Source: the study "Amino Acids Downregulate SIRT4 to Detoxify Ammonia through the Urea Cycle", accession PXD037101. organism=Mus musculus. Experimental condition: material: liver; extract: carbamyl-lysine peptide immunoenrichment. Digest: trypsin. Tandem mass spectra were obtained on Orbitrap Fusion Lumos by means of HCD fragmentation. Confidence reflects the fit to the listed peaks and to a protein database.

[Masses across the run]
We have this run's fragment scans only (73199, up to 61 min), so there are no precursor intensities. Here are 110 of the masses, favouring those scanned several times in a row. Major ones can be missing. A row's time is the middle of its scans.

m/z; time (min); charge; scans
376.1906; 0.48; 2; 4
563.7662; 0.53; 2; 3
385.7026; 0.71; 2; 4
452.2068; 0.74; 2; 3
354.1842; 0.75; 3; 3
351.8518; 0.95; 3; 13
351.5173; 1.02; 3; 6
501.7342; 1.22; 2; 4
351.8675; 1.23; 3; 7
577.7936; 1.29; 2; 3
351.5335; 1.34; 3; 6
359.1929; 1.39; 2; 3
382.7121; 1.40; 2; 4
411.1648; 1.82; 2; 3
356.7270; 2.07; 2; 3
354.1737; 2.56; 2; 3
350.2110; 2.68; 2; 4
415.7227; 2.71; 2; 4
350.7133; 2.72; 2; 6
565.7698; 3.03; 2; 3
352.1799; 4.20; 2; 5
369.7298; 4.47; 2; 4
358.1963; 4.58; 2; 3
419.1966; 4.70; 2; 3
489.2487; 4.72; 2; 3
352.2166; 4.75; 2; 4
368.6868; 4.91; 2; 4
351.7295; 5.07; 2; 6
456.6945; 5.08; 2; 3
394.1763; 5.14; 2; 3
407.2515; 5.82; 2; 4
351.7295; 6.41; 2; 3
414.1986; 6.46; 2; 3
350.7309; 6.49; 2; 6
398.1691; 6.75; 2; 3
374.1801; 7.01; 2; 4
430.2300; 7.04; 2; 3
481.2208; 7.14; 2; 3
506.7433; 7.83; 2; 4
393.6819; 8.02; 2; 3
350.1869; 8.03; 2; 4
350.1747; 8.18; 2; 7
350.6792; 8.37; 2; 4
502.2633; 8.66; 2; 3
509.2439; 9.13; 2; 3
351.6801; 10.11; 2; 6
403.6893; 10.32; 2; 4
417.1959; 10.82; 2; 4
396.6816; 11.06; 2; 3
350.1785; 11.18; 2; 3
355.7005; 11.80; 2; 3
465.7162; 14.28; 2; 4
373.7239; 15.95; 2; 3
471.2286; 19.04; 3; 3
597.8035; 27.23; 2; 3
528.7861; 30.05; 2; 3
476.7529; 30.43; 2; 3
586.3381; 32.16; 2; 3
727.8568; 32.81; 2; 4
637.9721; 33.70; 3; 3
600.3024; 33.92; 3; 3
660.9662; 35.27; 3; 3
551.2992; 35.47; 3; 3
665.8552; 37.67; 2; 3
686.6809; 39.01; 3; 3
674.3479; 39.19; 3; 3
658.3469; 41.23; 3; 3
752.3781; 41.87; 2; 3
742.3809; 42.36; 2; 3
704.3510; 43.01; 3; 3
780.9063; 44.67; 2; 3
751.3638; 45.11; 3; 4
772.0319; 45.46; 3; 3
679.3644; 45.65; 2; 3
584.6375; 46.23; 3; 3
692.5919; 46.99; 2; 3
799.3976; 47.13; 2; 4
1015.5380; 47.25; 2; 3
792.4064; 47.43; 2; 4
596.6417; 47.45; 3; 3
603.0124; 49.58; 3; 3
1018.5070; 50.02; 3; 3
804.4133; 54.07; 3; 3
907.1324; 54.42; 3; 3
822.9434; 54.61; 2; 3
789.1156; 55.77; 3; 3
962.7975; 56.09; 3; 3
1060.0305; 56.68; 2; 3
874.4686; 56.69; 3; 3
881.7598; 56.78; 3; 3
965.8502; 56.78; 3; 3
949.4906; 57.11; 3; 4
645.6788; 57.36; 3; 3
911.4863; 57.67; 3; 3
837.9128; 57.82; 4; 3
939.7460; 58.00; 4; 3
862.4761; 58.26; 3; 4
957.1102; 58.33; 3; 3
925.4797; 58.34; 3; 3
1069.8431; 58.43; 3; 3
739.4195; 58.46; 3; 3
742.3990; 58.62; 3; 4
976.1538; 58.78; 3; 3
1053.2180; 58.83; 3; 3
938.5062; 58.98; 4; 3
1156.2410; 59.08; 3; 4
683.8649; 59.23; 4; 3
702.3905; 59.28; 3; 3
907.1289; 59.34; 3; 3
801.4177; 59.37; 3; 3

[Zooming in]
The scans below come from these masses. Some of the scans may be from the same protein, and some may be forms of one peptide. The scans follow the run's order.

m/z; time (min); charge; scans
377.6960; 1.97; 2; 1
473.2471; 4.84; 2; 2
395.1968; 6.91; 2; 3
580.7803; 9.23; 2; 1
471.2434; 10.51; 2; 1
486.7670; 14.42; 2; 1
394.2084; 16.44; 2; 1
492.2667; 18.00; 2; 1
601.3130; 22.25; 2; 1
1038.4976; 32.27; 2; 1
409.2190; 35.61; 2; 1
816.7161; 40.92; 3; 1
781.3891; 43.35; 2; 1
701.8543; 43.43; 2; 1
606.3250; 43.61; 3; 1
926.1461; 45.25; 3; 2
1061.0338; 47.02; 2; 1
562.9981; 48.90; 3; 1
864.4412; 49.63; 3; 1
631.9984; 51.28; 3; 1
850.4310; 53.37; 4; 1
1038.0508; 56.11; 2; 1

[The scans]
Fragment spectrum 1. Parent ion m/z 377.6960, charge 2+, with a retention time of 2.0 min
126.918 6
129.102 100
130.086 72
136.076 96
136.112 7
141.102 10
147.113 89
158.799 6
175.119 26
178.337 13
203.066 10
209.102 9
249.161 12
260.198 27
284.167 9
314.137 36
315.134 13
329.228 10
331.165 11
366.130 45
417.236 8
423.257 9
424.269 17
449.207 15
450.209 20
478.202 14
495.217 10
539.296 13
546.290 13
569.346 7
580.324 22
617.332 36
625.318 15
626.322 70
Candidates, best first: {"HAAEQAK": "35%"}
Protein: Sodium/calcium exchanger 3 (Slc8a3, S4R2P9), if the peptide is right
Labelled peaks: 129.102 y1-H2O, 147.113 y1, 130.086 y1-NH3, 617.332 y6, 546.290 y5, 209.102 b2

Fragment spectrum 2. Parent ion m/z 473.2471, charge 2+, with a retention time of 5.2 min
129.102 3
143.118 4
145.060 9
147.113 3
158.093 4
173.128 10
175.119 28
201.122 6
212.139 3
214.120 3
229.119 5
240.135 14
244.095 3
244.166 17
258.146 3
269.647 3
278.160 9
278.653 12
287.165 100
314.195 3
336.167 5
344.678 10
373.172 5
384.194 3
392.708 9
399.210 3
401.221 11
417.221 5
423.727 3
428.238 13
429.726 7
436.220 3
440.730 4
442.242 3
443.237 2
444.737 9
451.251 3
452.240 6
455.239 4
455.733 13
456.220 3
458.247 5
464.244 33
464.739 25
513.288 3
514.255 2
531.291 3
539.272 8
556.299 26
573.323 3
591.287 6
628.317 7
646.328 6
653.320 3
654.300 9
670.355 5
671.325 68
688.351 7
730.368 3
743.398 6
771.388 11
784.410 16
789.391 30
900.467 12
Candidates, best first: {"GSLDQNRR": "95%"}
Protein: Glutathione synthetase (Gss, P51855)
Labelled peaks: 287.165 y4(2+), 671.325 y5-NH3, 464.244 parent-H2O(2+), 175.119 y1, 556.299 y4-NH3, 464.739 parent-NH3(2+), 784.410 y6-NH3, 240.135 b3-H2O, 428.238 y3-NH3, 278.653 y4-NH3(2+), 401.221 y6(2+), 173.128 int. SL-CO, 344.678 y5(2+), 392.708 y6-NH3(2+), 444.737 y7(2+), 145.060 b2, 688.351 y5, 201.122 int. SL, 229.119 int. LD, 336.167 y5-NH3(2+), 373.172 b4, 158.093 y1-NH3, 436.220 y7-NH3(2+), 244.095 int. DQ, 399.210 int. QNR, 258.146 b3, 314.195 y2-NH3, 573.323 y4

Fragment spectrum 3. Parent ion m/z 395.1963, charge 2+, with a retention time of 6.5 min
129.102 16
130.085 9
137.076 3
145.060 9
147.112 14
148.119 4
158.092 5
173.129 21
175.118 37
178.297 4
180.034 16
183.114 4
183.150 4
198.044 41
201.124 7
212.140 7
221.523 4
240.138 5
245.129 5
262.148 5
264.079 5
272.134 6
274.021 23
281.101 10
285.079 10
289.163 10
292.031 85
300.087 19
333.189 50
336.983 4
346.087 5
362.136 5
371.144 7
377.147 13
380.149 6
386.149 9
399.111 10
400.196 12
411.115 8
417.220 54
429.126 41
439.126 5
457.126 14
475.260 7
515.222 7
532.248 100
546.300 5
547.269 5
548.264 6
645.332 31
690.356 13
Relative to scan 2, the neutral mass is about 156.10 Da lighter. The peaks in common include scan 2's b2 and y1. Shifted by that mass: scan 2's y4 to 417.220 (y3 here), y5 to 532.248 (y4 here).
Candidates, best first: {"GSLDQNR": "98%"}
Protein: Glutathione synthetase (Gss, P51855)
Labelled peaks: 532.248 y4, 417.220 y3, 175.118 y1, 645.332 y5, 400.196 y3-NH3, 289.163 y2, 145.060 b2, 515.222 y4-NH3, 272.134 y2-NH3, 158.092 y1-NH3, 240.138 b3-H2O

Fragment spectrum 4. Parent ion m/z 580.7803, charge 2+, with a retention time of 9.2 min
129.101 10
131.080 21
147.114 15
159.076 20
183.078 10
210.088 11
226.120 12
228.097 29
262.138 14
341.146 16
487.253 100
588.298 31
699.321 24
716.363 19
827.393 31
Candidates, best first: {"ASSAQQTPQDK": "99%"}
Protein: Molybdenum cofactor sulfurase (Mocos, Q14CH1)
Labelled peaks: 487.253 y4, 827.393 y7-NH3, 588.298 y5, 228.097 b3-H2O, 699.321 y6-NH3, 131.080 a2, 159.076 b2, 716.363 y6, 341.146 int. PQD, 147.114 y1, 262.138 y2, 226.120 int. PQ, 129.101 y1-H2O

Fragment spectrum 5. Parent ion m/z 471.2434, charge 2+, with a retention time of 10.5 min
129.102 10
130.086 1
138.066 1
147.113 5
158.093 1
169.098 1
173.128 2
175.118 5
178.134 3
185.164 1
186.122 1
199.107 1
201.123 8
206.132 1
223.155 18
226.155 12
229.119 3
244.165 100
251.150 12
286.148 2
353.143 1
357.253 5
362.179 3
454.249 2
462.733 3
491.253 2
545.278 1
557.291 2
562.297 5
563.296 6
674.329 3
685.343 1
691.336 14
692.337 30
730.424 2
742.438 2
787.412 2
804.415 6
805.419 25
Candidates, best first: {"HLEASTQR": "99%"}
Protein: Molybdenum cofactor sulfurase (Mocos, Q14CH1)
Labelled peaks: 223.155 a2, 691.336 y6, 251.150 b2, 804.415 y7, 562.297 y5, 175.118 y1, 462.733 parent-NH3(2+), 362.179 b3-H2O, 286.148 y2-NH3, 491.253 y4, 545.278 y5-NH3, 158.093 y1-NH3

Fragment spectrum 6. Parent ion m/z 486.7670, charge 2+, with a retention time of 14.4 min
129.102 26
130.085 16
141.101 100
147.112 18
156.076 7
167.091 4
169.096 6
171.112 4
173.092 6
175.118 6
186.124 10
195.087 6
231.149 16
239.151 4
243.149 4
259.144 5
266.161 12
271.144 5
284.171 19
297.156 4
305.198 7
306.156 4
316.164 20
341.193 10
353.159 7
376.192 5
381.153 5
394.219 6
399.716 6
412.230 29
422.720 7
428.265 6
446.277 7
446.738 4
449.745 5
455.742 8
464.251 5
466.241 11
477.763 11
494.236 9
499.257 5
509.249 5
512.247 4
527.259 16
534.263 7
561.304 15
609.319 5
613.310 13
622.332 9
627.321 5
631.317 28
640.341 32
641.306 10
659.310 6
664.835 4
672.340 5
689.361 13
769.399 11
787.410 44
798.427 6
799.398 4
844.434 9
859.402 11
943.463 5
Candidates, best first: {"K[Carbamidomethyl]FLDAGHK": "40%", "[Carbamidomethyl]-KFLDAGHK": "35%"}
Protein: Protein disulfide-isomerase A3 (Pdia3, P27773), if the peptide is right
Labelled peaks, taking the likeliest candidate: 787.410 y7, 640.341 y6, 412.230 y4, 129.102 y1-H2O, 316.164 b2-NH3, 284.171 y2, 147.112 y1, 527.259 y5, 130.085 y1-NH3, 561.304 b4, 689.361 b6, 266.161 y2-H2O, 477.763 parent-H2O(2+), 769.399 y7-H2O, 341.193 y3, 622.332 y6-H2O, 305.198 a2, 446.277 b3, 394.219 y4-H2O, 428.265 b3-H2O, 195.087 int. GH, 509.249 y5-H2O, 672.340 b6-NH3, 381.153 int. DAGH, 167.091 int. GH-CO

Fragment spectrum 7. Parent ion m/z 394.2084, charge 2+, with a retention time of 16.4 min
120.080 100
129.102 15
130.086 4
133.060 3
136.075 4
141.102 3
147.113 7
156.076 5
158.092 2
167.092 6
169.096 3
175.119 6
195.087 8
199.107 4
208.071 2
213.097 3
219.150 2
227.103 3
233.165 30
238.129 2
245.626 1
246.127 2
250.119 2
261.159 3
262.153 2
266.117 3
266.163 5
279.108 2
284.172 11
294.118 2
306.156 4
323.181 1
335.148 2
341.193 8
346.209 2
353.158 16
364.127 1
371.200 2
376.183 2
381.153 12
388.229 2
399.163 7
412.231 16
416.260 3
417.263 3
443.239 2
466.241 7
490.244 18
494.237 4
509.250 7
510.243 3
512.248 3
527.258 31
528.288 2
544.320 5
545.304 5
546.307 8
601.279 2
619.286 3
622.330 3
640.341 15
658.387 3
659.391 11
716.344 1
Candidates, best first: {"FLDAGHK": "99%"}
Protein: Protein disulfide-isomerase A3 (Pdia3, P27773)
Labelled peaks: 120.080 Imm-F, 527.258 y5, 233.165 a2, 412.231 y4, 640.341 y6, 129.102 y1-H2O, 381.153 int. DAGH, 284.172 y2, 195.087 int. GH, 341.193 y3, 509.250 y5-H2O, 147.113 y1, 167.092 int. GH-CO, 266.163 y2-H2O, 130.086 y1-NH3, 261.159 b2, 622.330 y6-H2O, 376.183 b3, 323.181 y3-H2O

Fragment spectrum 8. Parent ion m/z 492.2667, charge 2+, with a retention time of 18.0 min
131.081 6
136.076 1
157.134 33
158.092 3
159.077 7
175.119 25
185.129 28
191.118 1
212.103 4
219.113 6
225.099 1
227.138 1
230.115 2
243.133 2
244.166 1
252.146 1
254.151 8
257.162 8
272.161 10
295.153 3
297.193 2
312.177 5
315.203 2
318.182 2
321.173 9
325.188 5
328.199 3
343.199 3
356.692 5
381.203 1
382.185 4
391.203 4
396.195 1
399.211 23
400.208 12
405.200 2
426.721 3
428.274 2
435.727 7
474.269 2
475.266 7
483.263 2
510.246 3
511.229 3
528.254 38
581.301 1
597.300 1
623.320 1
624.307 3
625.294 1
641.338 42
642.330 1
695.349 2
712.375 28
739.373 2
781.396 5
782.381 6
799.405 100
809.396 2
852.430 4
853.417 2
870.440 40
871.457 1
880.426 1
Candidates, best first: {"LASALESHR": "99%"}
Protein: Peroxisomal membrane protein 11C (Pex11g, Q6P6M5)
Labelled peaks: 799.405 y7, 641.338 y5, 870.440 y8, 528.254 y4, 157.134 a2, 185.129 b2, 712.375 y6, 175.119 y1, 399.211 y3, 400.208 y7(2+), 272.161 b3, 321.173 y5(2+), 254.151 b3-H2O, 159.077 int. AS, 435.727 y8(2+), 782.381 y7-NH3, 131.081 int. AS-CO, 325.188 b4-H2O, 781.396 y7-H2O, 356.692 y6(2+), 312.177 y2, 391.203 y7-H2O(2+), 852.430 y8-H2O, 212.103 int. ASA-H2O, 382.185 y3-NH3, 510.246 y4-H2O, 343.199 b4, 426.721 y8-H2O(2+), 158.092 y1-NH3, 295.153 y2-NH3, 511.229 y4-NH3, 624.307 y5-NH3, 230.115 int. ASA, 853.417 y8-NH3, 315.203 a4, 483.263 parent-H2O(2+), 243.133 int. LE, 695.349 y6-NH3, 225.099 int. SH, 244.166 a3, 381.203 y3-H2O

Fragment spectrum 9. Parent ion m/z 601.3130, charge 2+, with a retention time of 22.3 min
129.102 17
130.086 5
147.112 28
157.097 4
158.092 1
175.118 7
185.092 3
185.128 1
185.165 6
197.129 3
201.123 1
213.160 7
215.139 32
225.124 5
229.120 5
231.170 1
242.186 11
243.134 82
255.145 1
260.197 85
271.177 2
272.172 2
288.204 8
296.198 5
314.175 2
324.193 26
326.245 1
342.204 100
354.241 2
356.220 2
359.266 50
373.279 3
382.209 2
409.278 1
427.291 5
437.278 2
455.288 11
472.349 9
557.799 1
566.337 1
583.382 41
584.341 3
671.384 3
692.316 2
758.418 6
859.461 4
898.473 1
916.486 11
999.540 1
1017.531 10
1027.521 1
Candidates, best first: {"SPTGTSASQLPR": "90%"}
Protein: Peroxisomal membrane protein 11C (Pex11g, Q6P6M5)
Labelled peaks: 916.486 y9, 1017.531 y10, 175.118 y1, 758.418 y7, 157.097 a2, 859.461 y8, 671.384 y6, 185.092 b2, 272.172 y2, 158.092 y1-NH3, 898.473 y9-H2O, 255.145 y2-NH3, 999.540 y10-H2O, 557.799 y11(2+), 1027.521 b11

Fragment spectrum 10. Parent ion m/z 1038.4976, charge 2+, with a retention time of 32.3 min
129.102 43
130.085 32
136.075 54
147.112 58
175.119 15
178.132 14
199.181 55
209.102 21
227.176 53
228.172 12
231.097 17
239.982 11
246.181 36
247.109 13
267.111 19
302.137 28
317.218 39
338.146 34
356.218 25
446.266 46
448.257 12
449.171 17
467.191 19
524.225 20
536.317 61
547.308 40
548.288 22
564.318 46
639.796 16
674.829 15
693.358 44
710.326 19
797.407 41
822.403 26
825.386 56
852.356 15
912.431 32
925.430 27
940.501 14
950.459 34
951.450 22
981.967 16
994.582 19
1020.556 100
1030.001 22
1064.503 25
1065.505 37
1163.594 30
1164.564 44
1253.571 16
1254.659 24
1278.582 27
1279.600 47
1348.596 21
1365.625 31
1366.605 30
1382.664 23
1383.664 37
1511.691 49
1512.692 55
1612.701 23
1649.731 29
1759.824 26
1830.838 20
Candidates, best first: {"LLEAHEEQNVDSYTEAVK as its M+1 isotope": "70%", "LLEAHEEQN[Deamidated]VDSYTEAVK": "15%"}
Protein: Alpha-soluble NSF attachment protein (Napa, Q9DB05)
Labelled peaks, taking the likeliest candidate: 536.317 a5, 147.112 y1, 1512.692 y13+i, 199.181 a2, 136.075 Imm-Y, 227.176 b2, 1511.691 y13, 446.266 y4, 564.318 b5, 693.358 b6, 129.102 y1-H2O, 797.407 y7, 547.308 y5, 317.218 y3, 1065.505 b9+i, 1383.664 y12+i, 246.181 y2, 950.459 b8, 338.146 int. EAH, 912.431 y8, 130.085 y1-NH3, 1365.625 b12, 302.137 int. VDS, 1278.582 b11, 822.403 b7, 356.218 b3, 1064.503 b9, 1612.701 b14-NH3, 1382.664 y12, 1348.596 b12-NH3, 209.102 int. AH, 1830.838 y16-H2O, 467.191 int. EAHE, 267.111 int. HE, 231.097 int. TE, 639.796 b11(2+), 228.172 y2-H2O

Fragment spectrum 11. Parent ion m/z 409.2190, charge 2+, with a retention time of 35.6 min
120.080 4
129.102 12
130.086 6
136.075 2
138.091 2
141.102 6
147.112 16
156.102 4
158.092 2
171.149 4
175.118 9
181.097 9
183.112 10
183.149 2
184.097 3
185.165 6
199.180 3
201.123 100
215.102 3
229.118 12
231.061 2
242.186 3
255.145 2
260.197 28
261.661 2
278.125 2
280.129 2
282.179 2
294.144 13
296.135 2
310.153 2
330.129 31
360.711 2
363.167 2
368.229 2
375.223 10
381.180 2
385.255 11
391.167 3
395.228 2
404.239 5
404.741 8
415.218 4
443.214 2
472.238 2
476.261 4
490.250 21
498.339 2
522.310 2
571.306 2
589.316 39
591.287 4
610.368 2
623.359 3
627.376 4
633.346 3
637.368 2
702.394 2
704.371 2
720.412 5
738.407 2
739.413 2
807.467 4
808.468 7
Candidates, best first: {"DLVDDLK": "99%"}
Protein: Annexin A5 (Anxa5, P48036)
Labelled peaks: 201.123 a2, 589.316 y5, 330.129 int. VDD, 260.197 y2, 490.250 y4, 147.112 y1, 229.118 b2, 129.102 y1-H2O, 375.223 y3, 130.086 y1-NH3, 415.218 a4, 215.102 int. VD, 242.186 y2-H2O, 443.214 b4, 231.061 int. DD, 472.238 y4-H2O, 571.306 y5-H2O

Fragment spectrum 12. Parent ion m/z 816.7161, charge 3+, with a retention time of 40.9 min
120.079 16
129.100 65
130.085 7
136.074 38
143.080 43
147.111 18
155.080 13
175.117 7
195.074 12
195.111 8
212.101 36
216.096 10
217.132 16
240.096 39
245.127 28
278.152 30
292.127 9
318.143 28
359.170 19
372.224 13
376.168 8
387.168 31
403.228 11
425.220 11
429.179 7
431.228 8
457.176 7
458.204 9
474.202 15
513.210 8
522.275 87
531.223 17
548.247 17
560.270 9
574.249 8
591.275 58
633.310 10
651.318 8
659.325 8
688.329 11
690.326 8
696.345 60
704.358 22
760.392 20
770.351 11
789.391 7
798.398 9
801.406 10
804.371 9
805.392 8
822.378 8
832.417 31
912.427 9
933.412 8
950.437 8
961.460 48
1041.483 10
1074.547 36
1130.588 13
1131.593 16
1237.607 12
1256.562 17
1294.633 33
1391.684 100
Candidates, best first: not identified

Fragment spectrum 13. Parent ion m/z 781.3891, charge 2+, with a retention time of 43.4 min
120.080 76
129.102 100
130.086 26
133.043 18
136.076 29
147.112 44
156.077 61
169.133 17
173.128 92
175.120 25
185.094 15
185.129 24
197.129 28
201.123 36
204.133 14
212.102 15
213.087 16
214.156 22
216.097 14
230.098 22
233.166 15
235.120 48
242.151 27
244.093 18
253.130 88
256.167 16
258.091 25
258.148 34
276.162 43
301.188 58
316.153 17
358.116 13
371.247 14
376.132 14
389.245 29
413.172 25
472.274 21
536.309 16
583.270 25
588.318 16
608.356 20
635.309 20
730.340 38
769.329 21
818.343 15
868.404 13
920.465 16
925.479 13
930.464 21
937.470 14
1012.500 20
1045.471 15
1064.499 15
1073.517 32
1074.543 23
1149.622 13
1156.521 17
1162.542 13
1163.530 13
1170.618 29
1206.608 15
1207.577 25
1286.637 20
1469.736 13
Candidates, best first: {"KFIQDSIFGLC[Carbamidomethyl]PH": "90%"}
Protein: Protein disulfide-isomerase A3 (Pdia3, P27773)
Labelled peaks: 253.130 y2, 120.080 Imm-F, 156.077 y1, 235.120 y2-H2O, 730.340 y6, 583.270 y5, 930.464 y8, 1286.637 y11, 635.309 y11-NH3(2+), 133.043 Imm-C(cam), 316.153 int. DSI, 1156.521 y10-NH3, 1045.471 y9, 371.247 b3-H2O, 1149.622 b10

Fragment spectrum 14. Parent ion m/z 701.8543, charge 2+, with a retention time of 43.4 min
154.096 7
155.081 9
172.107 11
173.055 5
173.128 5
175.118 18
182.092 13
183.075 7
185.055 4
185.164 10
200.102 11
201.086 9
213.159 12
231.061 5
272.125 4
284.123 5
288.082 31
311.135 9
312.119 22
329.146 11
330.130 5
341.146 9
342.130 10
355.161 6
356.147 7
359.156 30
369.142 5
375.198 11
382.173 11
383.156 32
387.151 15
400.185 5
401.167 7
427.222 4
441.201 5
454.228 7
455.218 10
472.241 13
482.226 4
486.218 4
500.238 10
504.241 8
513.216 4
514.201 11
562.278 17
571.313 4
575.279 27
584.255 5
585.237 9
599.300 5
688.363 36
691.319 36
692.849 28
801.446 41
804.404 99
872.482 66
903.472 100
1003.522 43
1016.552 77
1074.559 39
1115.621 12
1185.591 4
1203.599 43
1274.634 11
Candidates, best first: {"QAEAMALLAEAER": "99%"}
Protein: Alpha-soluble NSF attachment protein (Napa, Q9DB05)
Labelled peaks: 872.482 y8, 1203.599 y11, 1003.522 y9, 801.446 y7, 1074.559 y10, 688.363 y6, 383.156 b4-NH3, 692.849 parent-H2O(2+), 575.279 y5, 312.119 b3-NH3, 175.118 y1, 182.092 b2-H2O, 329.146 b3, 1274.634 y12, 200.102 b2, 375.198 y3, 382.173 b4-H2O, 172.107 a2, 514.201 b5-NH3, 201.086 int. AE, 311.135 b3-H2O, 585.237 b6-NH3, 504.241 y4, 183.075 b2-NH3, 401.167 int. AEAE, 584.255 b6-H2O, 400.185 b4, 330.130 int. EAE, 272.125 int. AEA, 513.216 b5-H2O, 1185.591 y11-H2O

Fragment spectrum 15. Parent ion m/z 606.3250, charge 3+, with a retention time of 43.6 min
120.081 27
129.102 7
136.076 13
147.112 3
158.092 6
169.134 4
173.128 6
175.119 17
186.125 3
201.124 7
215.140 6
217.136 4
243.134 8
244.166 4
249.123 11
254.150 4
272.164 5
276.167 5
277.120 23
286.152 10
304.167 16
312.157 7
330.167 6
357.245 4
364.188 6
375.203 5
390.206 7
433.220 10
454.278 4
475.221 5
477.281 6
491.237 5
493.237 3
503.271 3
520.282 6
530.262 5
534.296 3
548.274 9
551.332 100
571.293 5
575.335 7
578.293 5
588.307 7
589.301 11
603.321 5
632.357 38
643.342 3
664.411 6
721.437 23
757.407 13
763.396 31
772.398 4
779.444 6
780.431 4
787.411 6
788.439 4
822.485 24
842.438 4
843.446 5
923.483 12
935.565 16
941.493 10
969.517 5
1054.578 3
Candidates, best first: {"LEIK[Carbamidomethyl]TDPSIMGGMIVR": "70%"}
Protein: ATP synthase peripheral stalk subunit OSCP, mitochondrial (Atp5po, Q9DB20), if the peptide is right
Labelled peaks: 632.357 y6, 763.396 y7, 175.119 y1, 757.407 b6, 923.483 b8-H2O, 941.493 b8, 243.134 b2, 575.335 y5, 215.140 a2, 158.092 y1-NH3, 843.446 y15-H2O(2+), 772.398 b14(2+), 1054.578 b9

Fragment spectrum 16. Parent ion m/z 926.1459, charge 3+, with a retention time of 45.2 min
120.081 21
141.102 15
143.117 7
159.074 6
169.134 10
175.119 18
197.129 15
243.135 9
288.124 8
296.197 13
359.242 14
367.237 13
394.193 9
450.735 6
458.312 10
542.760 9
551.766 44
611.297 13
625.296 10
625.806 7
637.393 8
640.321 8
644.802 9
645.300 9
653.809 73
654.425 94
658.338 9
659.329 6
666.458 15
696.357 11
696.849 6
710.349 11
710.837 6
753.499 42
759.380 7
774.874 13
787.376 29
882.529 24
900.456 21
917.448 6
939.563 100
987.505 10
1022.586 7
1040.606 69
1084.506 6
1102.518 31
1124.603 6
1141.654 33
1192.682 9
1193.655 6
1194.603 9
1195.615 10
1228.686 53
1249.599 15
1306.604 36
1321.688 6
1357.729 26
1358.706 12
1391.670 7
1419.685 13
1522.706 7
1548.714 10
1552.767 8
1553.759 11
Candidates, best first: {"K[Carbamidomethyl]TFSHELSDFGLESTTGEVPVVAIR": "40%", "[Carbamidomethyl]-KTFSHELSDFGLESTTGEVPVVAIR": "30%"}
Protein: Protein disulfide-isomerase A3 (Pdia3, P27773), if the peptide is right
Labelled peaks, taking the likeliest candidate: 939.563 y9, 654.425 y6, 653.809 b11(2+), 1040.606 y10, 1228.686 y12, 551.766 b9(2+), 753.499 y7, 1306.604 b11, 1141.654 y11, 1102.518 b9, 787.376 b6, 1357.729 y13, 882.529 y8, 120.081 Imm-F, 900.456 b7, 175.119 y1, 1249.599 b10, 197.129 int. VP, 359.242 y3, 296.197 int. VPV, 774.874 b13(2+), 1419.685 b12, 710.349 b12(2+), 1548.714 b13, 458.312 y4, 987.505 b8, 625.296 b10(2+), 169.134 int. VP-CO, 645.300 b11-NH3(2+), 644.802 b11-H2O(2+), 394.193 b6(2+), 243.135 int. EL, 658.338 b5, 542.760 b9-H2O(2+), 640.321 b5-H2O, 637.393 y6-NH3, 759.380 a6, 1022.586 y10-H2O, 450.735 b7(2+), 1084.506 b9-H2O

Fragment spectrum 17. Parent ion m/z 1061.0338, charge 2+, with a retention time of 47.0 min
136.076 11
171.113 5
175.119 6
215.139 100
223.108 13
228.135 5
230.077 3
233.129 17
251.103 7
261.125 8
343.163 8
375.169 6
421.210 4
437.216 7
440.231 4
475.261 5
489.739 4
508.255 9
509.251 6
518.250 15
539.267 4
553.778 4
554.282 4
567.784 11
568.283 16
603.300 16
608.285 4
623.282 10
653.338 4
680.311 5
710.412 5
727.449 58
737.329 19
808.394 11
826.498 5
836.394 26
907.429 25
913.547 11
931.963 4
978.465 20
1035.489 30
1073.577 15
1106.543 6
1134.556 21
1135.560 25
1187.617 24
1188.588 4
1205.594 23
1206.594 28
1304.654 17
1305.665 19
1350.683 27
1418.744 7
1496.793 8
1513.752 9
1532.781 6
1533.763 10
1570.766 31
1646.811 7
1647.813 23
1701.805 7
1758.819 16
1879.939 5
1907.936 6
Candidates, best first: {"AVEHADGGVAAGVAVLDNPYPV": "99%"}
Protein: Glutathione synthetase (Gss, P51855)
Labelled peaks: 215.139 y2, 1035.489 b12, 1206.594 b14+i, 836.394 b9, 907.429 b10, 1135.560 b13+i, 1205.594 b14, 1134.556 b13, 978.465 b11, 1305.665 b15+i, 737.329 b8, 233.129 int. PY-CO, 1304.654 b15, 603.300 b14(2+), 518.250 b12(2+), 567.784 b13(2+), 808.394 a9, 136.076 Imm-Y, 623.282 b6, 508.255 b5, 343.163 int. LDN, 261.125 int. PY, 1646.811 b18, 437.216 b4, 375.169 int. NPY, 1532.781 b17, 475.261 y4, 228.135 int. GVA, 680.311 b7, 171.113 b2, 489.739 b11(2+), 230.077 int. DN

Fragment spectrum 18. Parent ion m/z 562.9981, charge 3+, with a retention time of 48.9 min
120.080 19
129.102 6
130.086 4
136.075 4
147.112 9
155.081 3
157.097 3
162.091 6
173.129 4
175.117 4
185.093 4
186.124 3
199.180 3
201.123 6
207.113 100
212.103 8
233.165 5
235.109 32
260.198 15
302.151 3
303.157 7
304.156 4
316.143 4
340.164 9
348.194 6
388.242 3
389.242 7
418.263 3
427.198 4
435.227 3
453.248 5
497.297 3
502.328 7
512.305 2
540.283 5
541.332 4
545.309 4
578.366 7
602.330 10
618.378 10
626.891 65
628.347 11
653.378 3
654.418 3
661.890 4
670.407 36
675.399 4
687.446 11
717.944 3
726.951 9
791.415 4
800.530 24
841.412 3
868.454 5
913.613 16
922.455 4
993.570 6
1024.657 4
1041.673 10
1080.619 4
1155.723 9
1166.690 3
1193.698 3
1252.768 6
Candidates, best first: {"SFLSPNQILK[Carbamidomethyl]LEIK": "90%"}
Protein: ATP synthase peripheral stalk subunit OSCP, mitochondrial (Atp5po, Q9DB20)
Labelled peaks: 207.113 a2, 626.891 y10(2+), 670.407 y11(2+), 235.109 b2, 800.530 y6, 120.080 Imm-F, 913.613 y7, 260.198 y2, 687.446 y5, 618.378 y10-NH3(2+), 1041.673 y8, 340.164 int. PNQ, 1155.723 y9, 147.112 y1, 726.951 y12(2+), 212.103 int. PN, 578.366 y9(2+), 502.328 y4, 389.242 y3, 201.123 int. LS, 1252.768 y10, 348.194 b3, 129.102 y1-H2O, 453.248 int. PNQI, 130.086 y1-NH3, 427.198 int. SPNQ, 661.890 y11-NH3(2+), 173.129 int. LS-CO, 1024.657 y8-NH3, 185.093 int. SP, 157.097 int. SP-CO, 435.227 b4, 717.944 y12-H2O(2+)

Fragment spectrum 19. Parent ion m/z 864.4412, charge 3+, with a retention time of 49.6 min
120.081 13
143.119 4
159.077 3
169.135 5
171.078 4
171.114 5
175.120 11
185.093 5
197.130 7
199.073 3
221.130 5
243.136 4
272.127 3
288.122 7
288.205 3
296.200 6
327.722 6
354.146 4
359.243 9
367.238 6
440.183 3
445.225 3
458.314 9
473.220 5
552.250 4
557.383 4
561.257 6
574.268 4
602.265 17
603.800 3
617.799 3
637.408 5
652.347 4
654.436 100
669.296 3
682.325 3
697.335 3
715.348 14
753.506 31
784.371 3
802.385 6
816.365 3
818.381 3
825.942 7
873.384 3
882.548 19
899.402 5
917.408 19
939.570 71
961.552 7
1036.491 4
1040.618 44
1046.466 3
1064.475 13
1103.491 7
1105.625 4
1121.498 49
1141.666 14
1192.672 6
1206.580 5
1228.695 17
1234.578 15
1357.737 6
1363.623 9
Candidates, best first: {"TFSHELSDFGLESTTGEVPVVAIR": "99%"}
Protein: Protein disulfide-isomerase A3 (Pdia3, P27773)
Labelled peaks: 654.436 y6, 939.570 y9, 1121.498 b10, 1040.618 y10, 753.506 y7, 917.408 b8, 882.548 y8, 1228.695 y12, 602.265 b5, 1234.578 b11, 715.348 b6, 1141.666 y11, 1064.475 b9, 120.081 Imm-F, 175.120 y1, 1363.623 b12, 458.314 y4, 359.243 y3, 197.130 int. VP, 1103.491 b10-H2O, 288.122 int. TGE, 327.722 y6(2+), 802.385 b7, 367.238 int. PVVA, 561.257 b10(2+), 296.200 int. VPV, 1357.737 y13, 169.135 int. VP-CO, 473.220 b4, 899.402 b8-H2O, 221.130 a2, 171.114 int. GL, 637.408 y6-NH3, 143.119 int. GL-CO, 557.383 y5, 243.136 int. EL, 354.146 int. SHE, 552.250 b10-H2O(2+), 574.268 a5, 682.325 b12(2+), 617.799 b11(2+), 445.225 a4, 159.077 int. TG, 1046.466 b9-H2O, 288.205 y2, 784.371 b7-H2O, 697.335 b6-H2O

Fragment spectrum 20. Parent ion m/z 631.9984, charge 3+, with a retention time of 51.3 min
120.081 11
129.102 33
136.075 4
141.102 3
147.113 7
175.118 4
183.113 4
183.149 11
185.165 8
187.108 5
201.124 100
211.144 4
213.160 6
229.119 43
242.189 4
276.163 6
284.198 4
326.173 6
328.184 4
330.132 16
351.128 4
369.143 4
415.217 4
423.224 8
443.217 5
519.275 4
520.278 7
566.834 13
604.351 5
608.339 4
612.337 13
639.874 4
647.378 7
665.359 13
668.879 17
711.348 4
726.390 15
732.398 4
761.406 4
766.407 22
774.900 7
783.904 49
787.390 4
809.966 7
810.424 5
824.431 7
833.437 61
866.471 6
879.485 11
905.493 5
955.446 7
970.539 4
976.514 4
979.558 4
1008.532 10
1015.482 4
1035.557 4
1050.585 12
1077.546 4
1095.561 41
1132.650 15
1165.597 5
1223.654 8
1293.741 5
Relative to scan 11, this peptide measures about 1076.55 Da heavier. Recurring here: scan 11's b2, b4 and y1.
Candidates, best first: {"DLVDDLKSELTGK[Carbamidomethyl]FEK": "75%"}
Protein: Annexin A5 (Anxa5, P48036), if the peptide is right
Labelled peaks: 201.124 a2, 833.437 y14(2+), 783.904 y13(2+), 229.119 b2, 1095.561 y9, 129.102 y1-H2O, 766.407 y6, 668.879 y11(2+), 330.132 int. VDD, 726.390 y12(2+), 612.337 y10(2+), 665.359 y5, 120.081 Imm-F, 879.485 y7, 1008.532 y8, 1223.654 y10, 185.165 int. LV-CO, 423.224 y3, 147.113 y1, 774.900 y13-H2O(2+), 824.431 y14-H2O(2+), 213.160 int. LV, 443.217 b4, 415.217 a4, 608.339 y4, 1077.546 y9-H2O, 328.184 b3, 1015.482 b9

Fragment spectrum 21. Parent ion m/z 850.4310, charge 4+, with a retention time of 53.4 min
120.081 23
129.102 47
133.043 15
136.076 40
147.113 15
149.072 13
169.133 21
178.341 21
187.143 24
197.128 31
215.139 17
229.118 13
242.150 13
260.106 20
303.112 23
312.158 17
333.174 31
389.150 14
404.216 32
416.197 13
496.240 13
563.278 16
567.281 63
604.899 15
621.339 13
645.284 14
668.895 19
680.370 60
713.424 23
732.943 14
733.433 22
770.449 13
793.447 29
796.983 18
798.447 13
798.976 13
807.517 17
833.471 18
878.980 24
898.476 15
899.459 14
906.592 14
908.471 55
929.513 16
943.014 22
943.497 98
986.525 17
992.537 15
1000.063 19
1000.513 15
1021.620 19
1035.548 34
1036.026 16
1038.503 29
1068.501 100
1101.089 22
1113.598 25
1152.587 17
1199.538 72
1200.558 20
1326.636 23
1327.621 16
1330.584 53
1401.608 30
Candidates, best first: {"VKKPVIAAVNGYALGGGC[Carbamidomethyl]ELAMMC[Carbamidomethyl]DIIYAGEK": "90%"}
Protein: Enoyl-CoA hydratase, mitochondrial (Echs1, Q8BH95)
Labelled peaks: 1068.501 y9, 1199.538 y10, 567.281 y5, 680.370 y6, 908.471 y8, 1330.584 y11, 129.102 y1-H2O, 136.076 Imm-Y, 404.216 y4, 333.174 y3, 1401.608 y12, 793.447 y7, 943.014 b19(2+), 133.043 Imm-C(cam), 147.113 y1, 389.150 int. C[Carbamidomethyl]DI, 732.943 b15-NH3(2+), 242.150 int. AAV

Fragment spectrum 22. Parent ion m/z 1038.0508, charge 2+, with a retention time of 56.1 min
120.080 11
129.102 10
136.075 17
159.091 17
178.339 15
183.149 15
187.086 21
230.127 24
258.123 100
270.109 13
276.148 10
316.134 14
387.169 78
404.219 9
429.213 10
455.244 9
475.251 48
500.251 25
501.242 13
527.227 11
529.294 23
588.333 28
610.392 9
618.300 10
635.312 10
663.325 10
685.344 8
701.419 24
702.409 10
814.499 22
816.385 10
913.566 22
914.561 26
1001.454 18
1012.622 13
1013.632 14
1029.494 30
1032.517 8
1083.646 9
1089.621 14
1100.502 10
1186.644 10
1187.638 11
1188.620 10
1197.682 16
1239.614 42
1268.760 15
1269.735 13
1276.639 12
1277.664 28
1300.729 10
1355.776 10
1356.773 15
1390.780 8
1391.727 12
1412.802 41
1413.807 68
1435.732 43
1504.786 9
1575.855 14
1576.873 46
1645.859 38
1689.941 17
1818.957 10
Candidates, best first: {"AWELYGSANAVVLLIAQEK": "90%"}
Protein: Glutathione synthetase (Gss, P51855)
Labelled peaks: 258.123 b2, 387.169 b3, 1413.807 y14+i, 475.251 y4, 1412.802 y14, 588.333 y5, 500.251 b4, 230.127 a2, 701.419 y6, 913.566 y8, 814.499 y7, 136.075 Imm-Y, 159.091 Imm-W, 1356.773 y13+i, 1268.760 y12, 1013.632 y9+i, 1575.855 y15, 1012.622 y9, 1355.776 y13, 429.213 int. WEL, 129.102 y1-H2O, 663.325 b5, 635.312 a5, 404.219 y3

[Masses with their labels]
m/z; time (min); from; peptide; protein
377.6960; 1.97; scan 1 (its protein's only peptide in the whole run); HAAEQAK (only a guess); Slc8a3, if the peptide is right (rests on one peptide)
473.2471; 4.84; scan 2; GSLDQNRR; Gss
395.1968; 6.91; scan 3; GSLDQNR; Gss
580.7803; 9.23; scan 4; ASSAQQTPQDK; Mocos
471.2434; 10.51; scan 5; HLEASTQR; Mocos
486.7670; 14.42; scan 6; K[Carbamidomethyl]FLDAGHK (only a guess); Pdia3, if the peptide is right
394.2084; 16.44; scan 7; FLDAGHK; Pdia3
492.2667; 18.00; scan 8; LASALESHR; Pex11g
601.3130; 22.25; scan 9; SPTGTSASQLPR; Pex11g
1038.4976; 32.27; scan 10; LLEAHEEQNVDSYTEAVK as its M+1 isotope (uncertain); Napa
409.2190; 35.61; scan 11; DLVDDLK; Anxa5
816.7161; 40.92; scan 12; not assigned; -
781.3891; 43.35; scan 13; KFIQDSIFGLC[Carbamidomethyl]PH; Pdia3
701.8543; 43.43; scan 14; QAEAMALLAEAER; Napa
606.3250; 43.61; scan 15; LEIK[Carbamidomethyl]TDPSIMGGMIVR (uncertain); Atp5po, if the peptide is right
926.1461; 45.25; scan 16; K[Carbamidomethyl]TFSHELSDFGLESTTGEVPVVAIR (only a guess); Pdia3, if the peptide is right
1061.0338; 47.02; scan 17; AVEHADGGVAAGVAVLDNPYPV; Gss
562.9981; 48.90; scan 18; SFLSPNQILK[Carbamidomethyl]LEIK; Atp5po
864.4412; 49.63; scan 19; TFSHELSDFGLESTTGEVPVVAIR; Pdia3
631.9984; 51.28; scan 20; DLVDDLKSELTGK[Carbamidomethyl]FEK (uncertain); Anxa5, if the peptide is right
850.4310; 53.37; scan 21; VKKPVIAAVNGYALGGGC[Carbamidomethyl]ELAMMC[Carbamidomethyl]DIIYAGEK; Echs1
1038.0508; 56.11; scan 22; AWELYGSANAVVLLIAQEK; Gss

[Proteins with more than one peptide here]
- Scans 2, 3, 17 and 22: 4 peptides of Glutathione synthetase (Gss, P51855). These scans cover residues 195-213, 246-253 and 453-474 of its 474 residues.
- Scans 4 and 5: 2 peptides of Molybdenum cofactor sulfurase (Mocos, Q14CH1). These scans cover residues 18-25 and 548-558 of its 862 residues.
- Scans 7, 13 and 19: 3 peptides of Protein disulfide-isomerase A3 (Pdia3, P27773). These scans cover residues 234-246, 290-296 and 306-329 of its 505 residues. Scans 6 and 16 may belong here too.
- Scans 8 and 9: 2 peptides of Peroxisomal membrane protein 11C (Pex11g, Q6P6M5). These scans cover residues 7-15 and 157-168 of its 241 residues.
- Scans 10 and 14: 2 peptides of Alpha-soluble NSF attachment protein (Napa, Q9DB05). These scans cover residues 7-19 and 247-264 of its 295 residues.